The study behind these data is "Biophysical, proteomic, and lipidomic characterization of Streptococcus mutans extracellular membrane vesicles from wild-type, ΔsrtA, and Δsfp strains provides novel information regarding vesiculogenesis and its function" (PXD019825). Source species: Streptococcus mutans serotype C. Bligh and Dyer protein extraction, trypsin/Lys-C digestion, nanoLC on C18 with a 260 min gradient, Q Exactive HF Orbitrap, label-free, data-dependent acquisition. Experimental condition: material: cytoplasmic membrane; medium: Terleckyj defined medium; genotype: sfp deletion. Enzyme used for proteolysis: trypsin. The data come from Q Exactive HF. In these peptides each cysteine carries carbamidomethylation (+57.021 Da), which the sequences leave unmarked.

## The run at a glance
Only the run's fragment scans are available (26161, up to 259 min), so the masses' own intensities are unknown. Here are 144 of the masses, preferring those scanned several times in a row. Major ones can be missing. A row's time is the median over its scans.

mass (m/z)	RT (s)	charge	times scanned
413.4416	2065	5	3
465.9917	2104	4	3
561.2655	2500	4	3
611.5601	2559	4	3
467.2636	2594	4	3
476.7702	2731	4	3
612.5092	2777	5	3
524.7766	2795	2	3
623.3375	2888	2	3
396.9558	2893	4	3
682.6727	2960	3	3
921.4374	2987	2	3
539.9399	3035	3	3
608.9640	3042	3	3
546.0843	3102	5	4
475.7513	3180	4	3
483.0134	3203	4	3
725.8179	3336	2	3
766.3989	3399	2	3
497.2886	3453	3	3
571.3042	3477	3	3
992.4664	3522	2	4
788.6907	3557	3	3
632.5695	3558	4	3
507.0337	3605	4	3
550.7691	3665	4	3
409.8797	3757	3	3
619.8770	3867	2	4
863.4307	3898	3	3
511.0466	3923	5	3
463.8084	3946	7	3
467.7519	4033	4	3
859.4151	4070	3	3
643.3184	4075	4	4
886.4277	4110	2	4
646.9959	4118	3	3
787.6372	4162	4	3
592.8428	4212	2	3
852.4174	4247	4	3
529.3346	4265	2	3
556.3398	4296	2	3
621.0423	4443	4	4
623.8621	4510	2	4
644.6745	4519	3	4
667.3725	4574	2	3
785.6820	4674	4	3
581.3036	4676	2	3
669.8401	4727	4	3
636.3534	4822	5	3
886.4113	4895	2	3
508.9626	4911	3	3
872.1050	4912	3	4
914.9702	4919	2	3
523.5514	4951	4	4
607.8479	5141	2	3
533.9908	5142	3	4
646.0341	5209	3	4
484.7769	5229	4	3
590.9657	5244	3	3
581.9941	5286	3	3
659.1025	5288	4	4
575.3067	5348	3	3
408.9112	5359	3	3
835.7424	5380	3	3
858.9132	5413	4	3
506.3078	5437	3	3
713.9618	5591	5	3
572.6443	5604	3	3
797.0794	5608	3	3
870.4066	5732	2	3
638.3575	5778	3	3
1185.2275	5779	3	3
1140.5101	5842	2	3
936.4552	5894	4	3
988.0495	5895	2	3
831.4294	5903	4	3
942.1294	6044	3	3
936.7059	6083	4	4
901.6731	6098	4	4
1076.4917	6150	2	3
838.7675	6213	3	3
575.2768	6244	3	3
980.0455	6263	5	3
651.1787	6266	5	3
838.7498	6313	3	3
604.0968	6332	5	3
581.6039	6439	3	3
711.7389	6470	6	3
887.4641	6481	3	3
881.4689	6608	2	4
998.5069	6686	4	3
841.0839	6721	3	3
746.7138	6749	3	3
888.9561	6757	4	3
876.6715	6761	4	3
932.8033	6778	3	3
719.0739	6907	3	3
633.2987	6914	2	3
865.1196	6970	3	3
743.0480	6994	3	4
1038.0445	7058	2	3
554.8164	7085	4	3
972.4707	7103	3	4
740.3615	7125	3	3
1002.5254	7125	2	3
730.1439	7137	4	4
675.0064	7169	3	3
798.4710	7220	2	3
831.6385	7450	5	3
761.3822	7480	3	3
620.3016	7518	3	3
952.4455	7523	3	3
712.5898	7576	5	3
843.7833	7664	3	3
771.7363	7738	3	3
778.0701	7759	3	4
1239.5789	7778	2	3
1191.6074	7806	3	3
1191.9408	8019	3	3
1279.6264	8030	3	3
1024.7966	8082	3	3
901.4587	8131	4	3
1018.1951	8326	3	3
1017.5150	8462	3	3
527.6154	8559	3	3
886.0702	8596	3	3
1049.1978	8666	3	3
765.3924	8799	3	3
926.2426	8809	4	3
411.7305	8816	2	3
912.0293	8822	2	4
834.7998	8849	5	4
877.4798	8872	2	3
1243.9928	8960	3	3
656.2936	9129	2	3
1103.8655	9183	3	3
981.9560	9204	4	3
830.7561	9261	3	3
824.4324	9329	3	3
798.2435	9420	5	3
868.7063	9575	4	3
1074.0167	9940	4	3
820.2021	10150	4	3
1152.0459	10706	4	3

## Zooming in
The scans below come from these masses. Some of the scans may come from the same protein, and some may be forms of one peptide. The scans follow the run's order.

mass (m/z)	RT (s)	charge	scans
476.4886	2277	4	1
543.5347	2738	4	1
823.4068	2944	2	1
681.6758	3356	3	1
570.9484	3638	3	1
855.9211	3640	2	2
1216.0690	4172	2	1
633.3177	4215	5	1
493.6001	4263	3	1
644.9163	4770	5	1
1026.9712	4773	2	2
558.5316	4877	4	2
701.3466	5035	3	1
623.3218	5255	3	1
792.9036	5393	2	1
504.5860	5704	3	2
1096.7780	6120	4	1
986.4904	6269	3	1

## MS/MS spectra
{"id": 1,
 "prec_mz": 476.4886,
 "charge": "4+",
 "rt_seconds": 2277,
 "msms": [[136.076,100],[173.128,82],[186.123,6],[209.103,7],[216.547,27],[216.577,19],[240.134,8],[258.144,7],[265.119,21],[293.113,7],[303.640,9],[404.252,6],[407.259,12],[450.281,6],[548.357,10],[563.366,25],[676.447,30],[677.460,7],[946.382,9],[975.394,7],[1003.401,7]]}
ID: SGDDDERESVHLIFRK - 0.90
Protein: MFS transporter (IGS65_006205, A0AAX1K0G0)
Annotation:
  407.259 y6++
  450.281 y3+
  563.366 y4+
  676.447 y5+

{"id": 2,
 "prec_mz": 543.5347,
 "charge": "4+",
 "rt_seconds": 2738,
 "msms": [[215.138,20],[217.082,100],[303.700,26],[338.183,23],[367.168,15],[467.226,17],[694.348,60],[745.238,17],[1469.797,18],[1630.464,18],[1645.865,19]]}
ID: KFGKGSNATISGESLNLEYR - 0.60
Protein: MFS transporter (IGS65_006205, A0AAX1K0G0), if the peptide is right
Annotation:
  338.183 y2+
  467.226 y3+
  694.348 y5+

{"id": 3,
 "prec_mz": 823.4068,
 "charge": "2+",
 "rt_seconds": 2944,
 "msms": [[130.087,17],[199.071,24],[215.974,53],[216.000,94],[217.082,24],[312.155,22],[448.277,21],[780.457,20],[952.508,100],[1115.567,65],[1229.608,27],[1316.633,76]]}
ID: ESISNYGDGFKTSLK - 0.99
Protein: MFS transporter (IGS65_006205, A0AAX1K0G0)
Annotation:
  130.087 y1-NH3+
  199.071 b2-H2O+
  217.082 b2+
  312.155 b3-H2O+
  448.277 y4+
  780.457 y7+
  952.508 y9+
  1115.567 y10+
  1229.608 y11+
  1316.633 y12+

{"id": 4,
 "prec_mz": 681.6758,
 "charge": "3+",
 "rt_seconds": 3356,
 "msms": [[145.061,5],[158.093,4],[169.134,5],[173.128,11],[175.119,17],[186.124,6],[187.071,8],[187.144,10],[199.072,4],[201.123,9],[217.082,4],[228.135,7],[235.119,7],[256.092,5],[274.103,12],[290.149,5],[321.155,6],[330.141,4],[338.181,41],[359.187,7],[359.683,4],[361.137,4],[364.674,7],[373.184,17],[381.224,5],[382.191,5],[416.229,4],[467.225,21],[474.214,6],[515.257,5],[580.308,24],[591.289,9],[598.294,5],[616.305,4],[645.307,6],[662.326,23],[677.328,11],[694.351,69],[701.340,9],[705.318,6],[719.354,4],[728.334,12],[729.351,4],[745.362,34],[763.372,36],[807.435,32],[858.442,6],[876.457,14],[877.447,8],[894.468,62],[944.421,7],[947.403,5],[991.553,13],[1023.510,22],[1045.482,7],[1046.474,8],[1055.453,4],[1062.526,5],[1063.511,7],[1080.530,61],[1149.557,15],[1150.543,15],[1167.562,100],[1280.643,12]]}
ID: FGKGSNATISGESLNLEYR - 0.99
Protein: MFS transporter (IGS65_006205, A0AAX1K0G0)
Annotation:
  145.061 internal GS
  158.093 y1-NH3+
  173.128 internal IS-CO
  175.119 y1+
  186.124 internal GK
  187.071 internal GE
  199.072 internal ES-H2O
  201.123 internal IS
  217.082 internal ES
  228.135 internal LN
  256.092 internal SGE-H2O
  274.103 internal SGE
  321.155 y2-NH3+
  330.141 internal GSNA
  338.181 y2+
  361.137 internal SGES
  373.184 b4-NH3+
  382.191 b8++
  467.225 y3+
  580.308 y4+
  591.289 b6+
  662.326 b7+
  677.328 y5-NH3+
  694.351 y5+
  745.362 b8-H2O+
  763.372 b8+
  807.435 y6+
  858.442 b9-H2O+
  876.457 b9+
  877.447 y7-NH3+
  894.468 y7+
  1023.510 y8+
  1062.526 y9-H2O+
  1063.511 y9-NH3+
  1080.530 y9+
  1149.557 b12+
  1150.543 y10-NH3+
  1167.562 y10+
  1280.643 y11+

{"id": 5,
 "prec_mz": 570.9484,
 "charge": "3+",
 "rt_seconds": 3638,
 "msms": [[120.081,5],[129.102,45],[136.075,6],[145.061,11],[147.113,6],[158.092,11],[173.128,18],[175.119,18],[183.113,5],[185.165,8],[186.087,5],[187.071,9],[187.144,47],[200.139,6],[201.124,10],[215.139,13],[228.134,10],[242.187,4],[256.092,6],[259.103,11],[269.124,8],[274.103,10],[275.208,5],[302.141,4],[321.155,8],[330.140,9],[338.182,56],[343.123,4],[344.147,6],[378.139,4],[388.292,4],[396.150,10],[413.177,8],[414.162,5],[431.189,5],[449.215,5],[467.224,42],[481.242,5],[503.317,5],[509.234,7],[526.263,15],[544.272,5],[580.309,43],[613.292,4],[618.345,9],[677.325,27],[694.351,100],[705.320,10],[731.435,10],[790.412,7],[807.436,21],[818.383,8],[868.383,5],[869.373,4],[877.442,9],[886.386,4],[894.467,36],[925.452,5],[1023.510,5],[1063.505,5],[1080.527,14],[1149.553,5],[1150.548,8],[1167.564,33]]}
Against scan 4, this peptide measures about 332.18 Da lighter. Shared peaks include that scan's y3+, y4+, y5+, y6+, y7+, y8+, y9+ and y10+. Moved by the same mass: scan 4's b6+ to 259.103 (b3+ here), b7+ to 330.140 (b4+ here), b8+ to 431.189 (b5+ here), b9+ to 544.272 (b6+ here).
ID: GSNATISGESLNLEYR - 0.99
Protein: MFS transporter (IGS65_006205, A0AAX1K0G0)
Annotation:
  136.075 Y immonium
  145.061 b2+
  158.092 y1-NH3+
  173.128 internal IS-CO
  175.119 y1+
  183.113 internal IS-H2O
  186.087 internal NA
  187.071 internal GE
  187.144 internal TI-CO
  200.139 internal LN-CO
  201.124 internal IS
  215.139 internal TI
  228.134 internal LN
  256.092 internal SGE-H2O
  259.103 b3+
  274.103 internal SGE
  321.155 y2-NH3+
  330.140 b4+
  338.182 y2+
  413.177 b5-H2O+
  414.162 b5-NH3+
  431.189 b5+
  449.215 y3-H2O+
  467.224 y3+
  526.263 b6-H2O+
  544.272 b6+
  580.309 y4+
  613.292 b7-H2O+
  677.325 y5-NH3+
  694.351 y5+
  790.412 y6-NH3+
  807.436 y6+
  877.442 y7-NH3+
  886.386 b10-H2O+
  894.467 y7+
  1023.510 y8+
  1063.505 y9-NH3+
  1080.527 y9+
  1149.553 y10-H2O+
  1167.564 y10+

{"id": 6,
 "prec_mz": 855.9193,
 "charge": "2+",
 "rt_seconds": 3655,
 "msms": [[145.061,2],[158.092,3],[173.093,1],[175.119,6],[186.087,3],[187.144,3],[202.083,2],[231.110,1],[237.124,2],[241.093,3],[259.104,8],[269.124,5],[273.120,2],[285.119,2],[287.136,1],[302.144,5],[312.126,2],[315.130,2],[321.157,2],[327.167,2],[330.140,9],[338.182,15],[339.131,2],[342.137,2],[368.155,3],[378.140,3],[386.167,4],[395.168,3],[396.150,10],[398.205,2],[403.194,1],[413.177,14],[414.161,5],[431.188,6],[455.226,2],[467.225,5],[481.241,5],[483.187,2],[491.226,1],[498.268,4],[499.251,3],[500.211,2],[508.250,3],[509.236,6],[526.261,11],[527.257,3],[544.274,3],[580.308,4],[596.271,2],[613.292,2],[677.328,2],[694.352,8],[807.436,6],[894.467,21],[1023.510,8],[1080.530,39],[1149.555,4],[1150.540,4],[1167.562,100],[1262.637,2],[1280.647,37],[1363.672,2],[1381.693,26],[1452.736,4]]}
Same neutral mass as scan 5, at another charge and at about the same time. The peaks in common include scan 5's y3+, y4+, y5+, y6+, y7+, y8+, y9+ and y10+.
ID: GSNATISGESLNLEYR - 0.99
Protein: MFS transporter (IGS65_006205, A0AAX1K0G0)
Annotation:
  145.061 b2+
  158.092 y1-NH3+
  173.093 internal AT
  175.119 y1+
  186.087 internal NA
  202.083 internal SN
  231.110 a3+
  241.093 b3-H2O+
  259.104 b3+
  269.124 internal NAT-H2O
  273.120 internal SNA
  287.136 internal NAT
  302.144 a4+
  312.126 b4-H2O+
  321.157 y2-NH3+
  330.140 b4+
  338.182 y2+
  403.194 a5+
  413.177 b5-H2O+
  414.161 b5-NH3+
  431.188 b5+
  467.225 y3+
  526.261 b6-H2O+
  544.274 b6+
  580.308 y4+
  613.292 b7-H2O+
  677.328 y5-NH3+
  694.352 y5+
  807.436 y6+
  894.467 y7+
  1023.510 y8+
  1080.530 y9+
  1149.555 y10-H2O+
  1150.540 y10-NH3+
  1167.562 y10+
  1262.637 y11-H2O+
  1280.647 y11+
  1363.672 y12-H2O+
  1381.693 y12+
  1452.736 y13+

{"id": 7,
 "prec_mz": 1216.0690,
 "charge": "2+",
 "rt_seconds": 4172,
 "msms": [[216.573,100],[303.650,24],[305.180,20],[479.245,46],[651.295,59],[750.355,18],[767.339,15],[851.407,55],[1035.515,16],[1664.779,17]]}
ID: SYKSDWTQADVDALTVGDSSTGK - 0.90
Protein: MFS transporter (IGS65_006205, A0AAX1K0G0)
Annotation:
  305.180 y3+
  479.245 y5+
  651.295 y7+
  750.355 y8+
  767.339 b6+
  851.407 y9+
  1035.515 y11+
  1664.779 y17+

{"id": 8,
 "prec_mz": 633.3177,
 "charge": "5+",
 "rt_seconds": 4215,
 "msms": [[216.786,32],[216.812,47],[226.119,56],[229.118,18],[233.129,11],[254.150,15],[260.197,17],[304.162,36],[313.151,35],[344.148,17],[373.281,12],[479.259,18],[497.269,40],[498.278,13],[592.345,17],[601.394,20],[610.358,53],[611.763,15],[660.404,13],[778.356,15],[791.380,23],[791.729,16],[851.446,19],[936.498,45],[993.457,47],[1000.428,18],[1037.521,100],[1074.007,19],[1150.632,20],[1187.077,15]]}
ID: IATAGTLYPQSYHDDHNKLTGYDVEILK - 0.90
Protein: Transporter substrate-binding domain-containing protein (IGS65_002235, A0AAX1K3N5)
Annotation:
  260.197 y2+
  313.151 internal PQS
  373.281 y3+
  497.269 b6-H2O+
  601.394 y5+
  610.358 b7-H2O+
  791.380 y20+++
  936.498 y8+
  1074.007 y18++
  1150.632 y10+

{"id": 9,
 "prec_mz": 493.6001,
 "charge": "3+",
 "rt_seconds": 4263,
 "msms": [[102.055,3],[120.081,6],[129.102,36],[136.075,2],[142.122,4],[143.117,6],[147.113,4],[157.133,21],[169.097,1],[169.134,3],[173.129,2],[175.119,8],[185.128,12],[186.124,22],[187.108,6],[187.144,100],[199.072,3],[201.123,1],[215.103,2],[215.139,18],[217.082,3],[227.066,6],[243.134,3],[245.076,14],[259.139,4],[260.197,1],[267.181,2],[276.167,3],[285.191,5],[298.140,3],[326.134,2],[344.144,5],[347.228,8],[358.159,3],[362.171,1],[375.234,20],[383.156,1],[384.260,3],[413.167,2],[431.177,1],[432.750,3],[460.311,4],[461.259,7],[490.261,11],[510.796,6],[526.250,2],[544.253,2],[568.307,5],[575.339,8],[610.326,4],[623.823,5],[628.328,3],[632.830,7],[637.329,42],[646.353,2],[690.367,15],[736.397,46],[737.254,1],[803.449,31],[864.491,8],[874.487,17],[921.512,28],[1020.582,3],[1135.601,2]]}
ID: TLEDVGKVFDVTR - 0.99
Protein: RNA polymerase sigma factor SigA (sigA, O33662)
Annotation:
  102.055 E immonium
  120.081 F immonium
  173.129 internal VT-CO
  175.119 y1+
  186.124 internal GK
  187.108 internal DV-CO
  187.144 a2+
  201.123 internal VT
  215.103 internal DV
  215.139 b2+
  217.082 internal ED-CO
  227.066 internal ED-H2O
  243.134 internal LE
  245.076 internal ED
  259.139 y2-NH3+
  276.167 y2+
  285.191 internal VGK
  326.134 internal EDV-H2O
  344.144 internal EDV
  358.159 internal LED
  362.171 internal VFD
  375.234 y3+
  384.260 internal VGKV
  432.750 y7++
  461.259 y8++
  490.261 y4+
  510.796 y9++
  568.307 y10++
  623.823 y11-H2O++
  632.830 y11++
  637.329 y5+
  736.397 y6+
  864.491 y7+
  921.512 y8+
  1020.582 y9+
  1135.601 y10+
Apparently also in the isolation window: LALDDISLK [z=2] - y1+ 147.113, b2+ 185.128, y2+ 260.197, y3+ 347.228, y4+ 460.311, y5+ 575.339, y6+ 690.367, y7+ 803.449, y8+ 874.487

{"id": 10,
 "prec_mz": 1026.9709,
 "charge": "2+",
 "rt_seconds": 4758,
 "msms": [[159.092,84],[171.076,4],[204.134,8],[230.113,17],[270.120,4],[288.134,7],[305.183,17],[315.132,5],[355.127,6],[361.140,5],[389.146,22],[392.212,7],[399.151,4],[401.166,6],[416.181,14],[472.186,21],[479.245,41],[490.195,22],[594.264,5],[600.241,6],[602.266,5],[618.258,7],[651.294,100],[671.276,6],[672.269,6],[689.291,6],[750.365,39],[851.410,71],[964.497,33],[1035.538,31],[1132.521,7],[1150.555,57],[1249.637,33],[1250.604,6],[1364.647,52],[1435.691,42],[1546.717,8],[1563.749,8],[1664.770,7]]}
Against scan 7, this peptide measures about 378.20 Da lighter. Recurring here: that scan's y3+, y5+, y7+, y8+, y9+, y11+ and y17+. Moved by the same mass: that scan's b6+ to 389.146 (b3+ here).
ID: SDWTQADVDALTVGDSSTGK - 0.99
Protein: MFS transporter (IGS65_006205, A0AAX1K0G0)
Annotation:
  159.092 W immonium
  204.134 y2+
  230.113 internal TQ
  288.134 internal WT
  305.183 y3+
  315.132 internal QAD
  389.146 b3+
  392.212 y4+
  401.166 internal ADVD
  472.186 b4-H2O+
  479.245 y5+
  490.195 b4+
  594.264 y6+
  600.241 b5-H2O+
  618.258 b5+
  651.294 y7+
  671.276 b6-H2O+
  672.269 b6-NH3+
  689.291 b6+
  750.365 y8+
  851.410 y9+
  964.497 y10+
  1035.538 y11+
  1150.555 y12+
  1249.637 y13+
  1364.647 y14+
  1435.691 y15+
  1546.717 y16-NH3+
  1563.749 y16+
  1664.770 y17+

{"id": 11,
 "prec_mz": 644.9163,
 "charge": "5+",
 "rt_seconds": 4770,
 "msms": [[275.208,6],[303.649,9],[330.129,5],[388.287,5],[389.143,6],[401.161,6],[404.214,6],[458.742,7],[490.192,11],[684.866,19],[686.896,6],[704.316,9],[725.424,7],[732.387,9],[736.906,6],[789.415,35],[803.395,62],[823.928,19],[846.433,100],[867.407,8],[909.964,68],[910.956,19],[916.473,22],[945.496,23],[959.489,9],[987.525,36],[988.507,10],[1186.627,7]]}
ID: SDWTQADVDALTVGDSSTGKGGDNLNEVLKK - 0.90
Protein: MFS transporter (IGS65_006205, A0AAX1K0G0)
Annotation:
  275.208 y2+
  330.129 internal DVD
  388.287 y3+
  389.143 b3+
  401.161 internal ADVD
  490.192 b4+
  736.906 y14++
  823.928 y16++
  909.964 y18++
  959.489 y19++
  1186.627 y11+

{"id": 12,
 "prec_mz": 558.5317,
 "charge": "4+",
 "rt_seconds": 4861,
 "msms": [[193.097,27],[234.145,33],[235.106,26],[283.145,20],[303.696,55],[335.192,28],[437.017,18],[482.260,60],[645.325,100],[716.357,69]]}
ID: KQYN(deam)GKFILSDGYAYFTSK - 0.80; else KQYNGKFILSDGYAYFTSK isolated at M+1 - 0.05
A deamidated peptide is hard to tell from a heavier isotope of the unmodified one.
Protein: MFS transporter (IGS65_006205, A0AAX1K0G0)
Annotation, taking the likeliest candidate:
  234.145 y2+
  235.106 internal YA
  335.192 y3+
  482.260 y4+
  645.325 y5+
  716.357 y6+

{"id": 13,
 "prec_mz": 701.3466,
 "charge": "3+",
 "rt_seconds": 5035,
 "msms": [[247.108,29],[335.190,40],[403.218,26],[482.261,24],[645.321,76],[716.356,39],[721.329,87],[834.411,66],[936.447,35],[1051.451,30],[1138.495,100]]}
ID: QYNGKFILSDGYAYFTSK - 0.90
Protein: MFS transporter (IGS65_006205, A0AAX1K0G0)
Annotation:
  335.190 y3+
  482.261 y4+
  645.321 y5+
  716.356 y6+
  721.329 b6-NH3+
  834.411 b7-NH3+
  936.447 y8+
  1051.451 y9+
  1138.495 y10+

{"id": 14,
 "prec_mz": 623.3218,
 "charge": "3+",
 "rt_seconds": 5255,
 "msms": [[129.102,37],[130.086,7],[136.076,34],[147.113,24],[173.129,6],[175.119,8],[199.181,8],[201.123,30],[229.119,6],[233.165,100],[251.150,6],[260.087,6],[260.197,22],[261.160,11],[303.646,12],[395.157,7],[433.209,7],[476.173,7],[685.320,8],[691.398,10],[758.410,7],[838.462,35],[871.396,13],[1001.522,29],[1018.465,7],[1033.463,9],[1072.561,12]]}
ID: FILSDGYAYFTSKDIK - 0.90
Protein: MFS transporter (IGS65_006205, A0AAX1K0G0)
Annotation:
  129.102 y1-H2O+
  130.086 y1-NH3+
  136.076 Y immonium
  147.113 y1+
  173.129 internal LS-CO
  201.123 internal LS
  229.119 internal DI
  233.165 a2+
  260.087 internal SDG
  260.197 y2+
  261.160 b2+
  691.398 y6+
  838.462 y7+
  1001.522 y8+
  1072.561 y9+

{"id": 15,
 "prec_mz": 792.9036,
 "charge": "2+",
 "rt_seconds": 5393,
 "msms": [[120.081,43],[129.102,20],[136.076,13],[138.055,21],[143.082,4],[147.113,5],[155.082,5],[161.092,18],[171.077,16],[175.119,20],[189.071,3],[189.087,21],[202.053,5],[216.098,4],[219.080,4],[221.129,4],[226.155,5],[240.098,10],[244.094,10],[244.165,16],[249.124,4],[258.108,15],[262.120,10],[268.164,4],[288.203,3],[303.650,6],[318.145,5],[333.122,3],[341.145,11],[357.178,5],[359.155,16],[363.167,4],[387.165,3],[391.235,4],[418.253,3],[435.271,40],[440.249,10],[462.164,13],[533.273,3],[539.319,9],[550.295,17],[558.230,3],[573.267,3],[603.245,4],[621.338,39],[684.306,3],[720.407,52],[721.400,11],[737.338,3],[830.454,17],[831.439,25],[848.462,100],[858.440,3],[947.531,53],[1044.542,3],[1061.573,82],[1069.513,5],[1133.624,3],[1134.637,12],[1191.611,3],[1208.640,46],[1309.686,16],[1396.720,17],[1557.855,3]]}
ID: TSSTFNVQVADFIR - 0.99
Protein: RNA polymerase sigma factor SigA (sigA, O33662)
Annotation:
  120.081 F immonium
  161.092 a2+
  171.077 b2-H2O+
  175.119 y1+
  189.087 b2+
  221.129 internal TF-CO
  249.124 internal TF
  258.108 b3-H2O+
  262.120 internal FN
  288.203 y2+
  359.155 b4-H2O+
  363.167 internal TFN
  435.271 y3+
  533.273 y4-NH3+
  550.295 y4+
  621.338 y5+
  720.407 y6+
  830.454 y7-H2O+
  831.439 y7-NH3+
  848.462 y7+
  947.531 y8+
  1044.542 y9-NH3+
  1061.573 y9+
  1191.611 y10-NH3+
  1208.640 y10+
  1309.686 y11+
  1396.720 y12+

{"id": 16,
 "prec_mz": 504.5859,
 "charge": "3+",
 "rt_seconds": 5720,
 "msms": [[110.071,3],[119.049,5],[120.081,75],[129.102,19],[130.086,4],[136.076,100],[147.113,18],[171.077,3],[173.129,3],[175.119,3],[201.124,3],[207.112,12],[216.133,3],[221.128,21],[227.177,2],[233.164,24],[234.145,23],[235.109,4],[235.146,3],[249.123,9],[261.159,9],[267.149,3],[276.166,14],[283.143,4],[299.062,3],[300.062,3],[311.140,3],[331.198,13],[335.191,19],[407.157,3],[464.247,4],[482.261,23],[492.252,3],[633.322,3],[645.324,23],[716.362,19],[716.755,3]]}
Against scan 14, the neutral mass is about 356.21 Da lighter. Recurring here: that scan's b2+ and y1+. Moved by the same mass: scan 14's y6+ to 335.191 (y3+ here), y7+ to 482.261 (y4+ here), y8+ to 645.324 (y5+ here), y9+ to 716.362 (y6+ here).
ID: FILSDGYAYFTSK - 0.99
Protein: MFS transporter (IGS65_006205, A0AAX1K0G0)
Annotation:
  120.081 F immonium
  129.102 y1-H2O+
  130.086 y1-NH3+
  136.076 Y immonium
  147.113 y1+
  173.129 internal LS-CO
  201.124 internal LS
  207.112 internal YA-CO
  216.133 y2-H2O+
  221.128 internal FT-CO
  227.177 internal IL
  233.164 a2+
  234.145 y2+
  235.109 internal YA
  249.123 internal FT
  261.159 b2+
  283.143 internal YF-CO
  311.140 internal YF
  335.191 y3+
  407.157 internal DGYA
  464.247 y4-H2O+
  482.261 y4+
  633.322 b6+
  645.324 y5+
  716.362 y6+

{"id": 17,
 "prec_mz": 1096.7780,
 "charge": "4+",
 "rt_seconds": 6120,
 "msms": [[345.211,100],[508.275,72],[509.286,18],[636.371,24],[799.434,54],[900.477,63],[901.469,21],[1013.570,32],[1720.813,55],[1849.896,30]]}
ID: IFYNSNASNDSSKLGYVSLEFAQQSNDDYLLTYKYPTK - 0.60
Protein: MFS transporter (IGS65_006205, A0AAX1K0G0), if the peptide is right
Annotation:
  345.211 y3+
  508.275 y4+
  636.371 y5+
  799.434 y6+
  900.477 y7+
  1013.570 y8+
  1720.813 y14+

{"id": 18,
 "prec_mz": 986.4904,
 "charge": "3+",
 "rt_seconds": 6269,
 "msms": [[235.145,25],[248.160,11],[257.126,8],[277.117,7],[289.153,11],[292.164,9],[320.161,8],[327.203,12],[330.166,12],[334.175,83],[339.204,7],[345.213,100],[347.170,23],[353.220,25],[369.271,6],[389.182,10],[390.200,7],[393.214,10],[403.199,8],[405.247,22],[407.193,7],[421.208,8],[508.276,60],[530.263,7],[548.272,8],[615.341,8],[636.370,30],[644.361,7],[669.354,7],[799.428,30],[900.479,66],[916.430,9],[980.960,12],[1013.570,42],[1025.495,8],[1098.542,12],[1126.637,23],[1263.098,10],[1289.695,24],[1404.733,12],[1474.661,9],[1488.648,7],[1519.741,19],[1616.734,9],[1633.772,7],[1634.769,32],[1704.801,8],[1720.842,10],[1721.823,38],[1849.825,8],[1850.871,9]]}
ID: LGYVSLEFAQQSN(deam)DDYLLTYKYPTK - 0.85
Protein: MFS transporter (IGS65_006205, A0AAX1K0G0)
Annotation:
  248.160 y2+
  257.126 internal QQ
  277.117 internal EF
  292.164 internal YK
  320.161 internal GYV
  327.203 y3-H2O+
  330.166 internal SLE
  334.175 b3+
  345.213 y3+
  347.170 internal FAQ
  390.200 internal LEF
  393.214 internal TYK
  407.193 internal GYVS
  508.276 y4+
  615.341 b6-H2O+
  636.370 y5+
  799.428 y6+
  900.479 y7+
  916.430 y15-H2O++
  980.960 y16-NH3++
  1013.570 y8+
  1098.542 y18++
  1126.637 y9+
  1263.098 y21++
  1289.695 y10+
  1404.733 y11+
  1519.741 y12+
  1634.769 y13+
  1704.801 y14-NH3+
  1721.823 y14+

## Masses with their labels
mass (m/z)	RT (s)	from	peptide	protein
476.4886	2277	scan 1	SGDDDERESVHLIFRK	MFS transporter (A0AAX1K0G0)
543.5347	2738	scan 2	KFGKGSNATISGESLNLEYR (uncertain)	MFS transporter (A0AAX1K0G0), if the peptide is right
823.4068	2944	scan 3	ESISNYGDGFKTSLK	MFS transporter (A0AAX1K0G0)
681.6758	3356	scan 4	FGKGSNATISGESLNLEYR	MFS transporter (A0AAX1K0G0)
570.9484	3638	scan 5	GSNATISGESLNLEYR	MFS transporter (A0AAX1K0G0)
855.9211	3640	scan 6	GSNATISGESLNLEYR	MFS transporter (A0AAX1K0G0)
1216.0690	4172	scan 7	SYKSDWTQADVDALTVGDSSTGK	MFS transporter (A0AAX1K0G0)
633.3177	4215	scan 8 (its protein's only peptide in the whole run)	IATAGTLYPQSYHDDHNKLTGYDVEILK	Transporter substrate-binding domain-containing protein (A0AAX1K3N5) (rests on one peptide)
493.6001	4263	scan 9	TLEDVGKVFDVTR	sigA
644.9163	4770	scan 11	SDWTQADVDALTVGDSSTGKGGDNLNEVLKK	MFS transporter (A0AAX1K0G0)
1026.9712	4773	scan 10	SDWTQADVDALTVGDSSTGK	MFS transporter (A0AAX1K0G0)
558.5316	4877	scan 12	KQYN(deam)GKFILSDGYAYFTSK (uncertain)	MFS transporter (A0AAX1K0G0)
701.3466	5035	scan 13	QYNGKFILSDGYAYFTSK	MFS transporter (A0AAX1K0G0)
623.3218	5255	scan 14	FILSDGYAYFTSKDIK	MFS transporter (A0AAX1K0G0)
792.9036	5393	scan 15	TSSTFNVQVADFIR	sigA
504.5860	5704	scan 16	FILSDGYAYFTSK	MFS transporter (A0AAX1K0G0)
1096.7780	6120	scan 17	IFYNSNASNDSSKLGYVSLEFAQQSNDDYLLTYKYPTK (uncertain)	MFS transporter (A0AAX1K0G0), if the peptide is right
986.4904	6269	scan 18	LGYVSLEFAQQSN(deam)DDYLLTYKYPTK	MFS transporter (A0AAX1K0G0)

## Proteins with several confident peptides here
- Scans 1, 3, 4, 5, 6, 7, 10, 11, 12, 13, 14, 16 and 18: 12 peptides of MFS transporter (IGS65_006205, A0AAX1K0G0). These scans cover residues 255-273, 275-311, 317-350, 359-373 and 387-411 of its 411 residues. Scans 2 and 17 may belong here too.
- Scans 9 and 15: 2 peptides of RNA polymerase sigma factor SigA (sigA, O33662). These scans cover residues 8-21 and 330-342 of its 371 residues.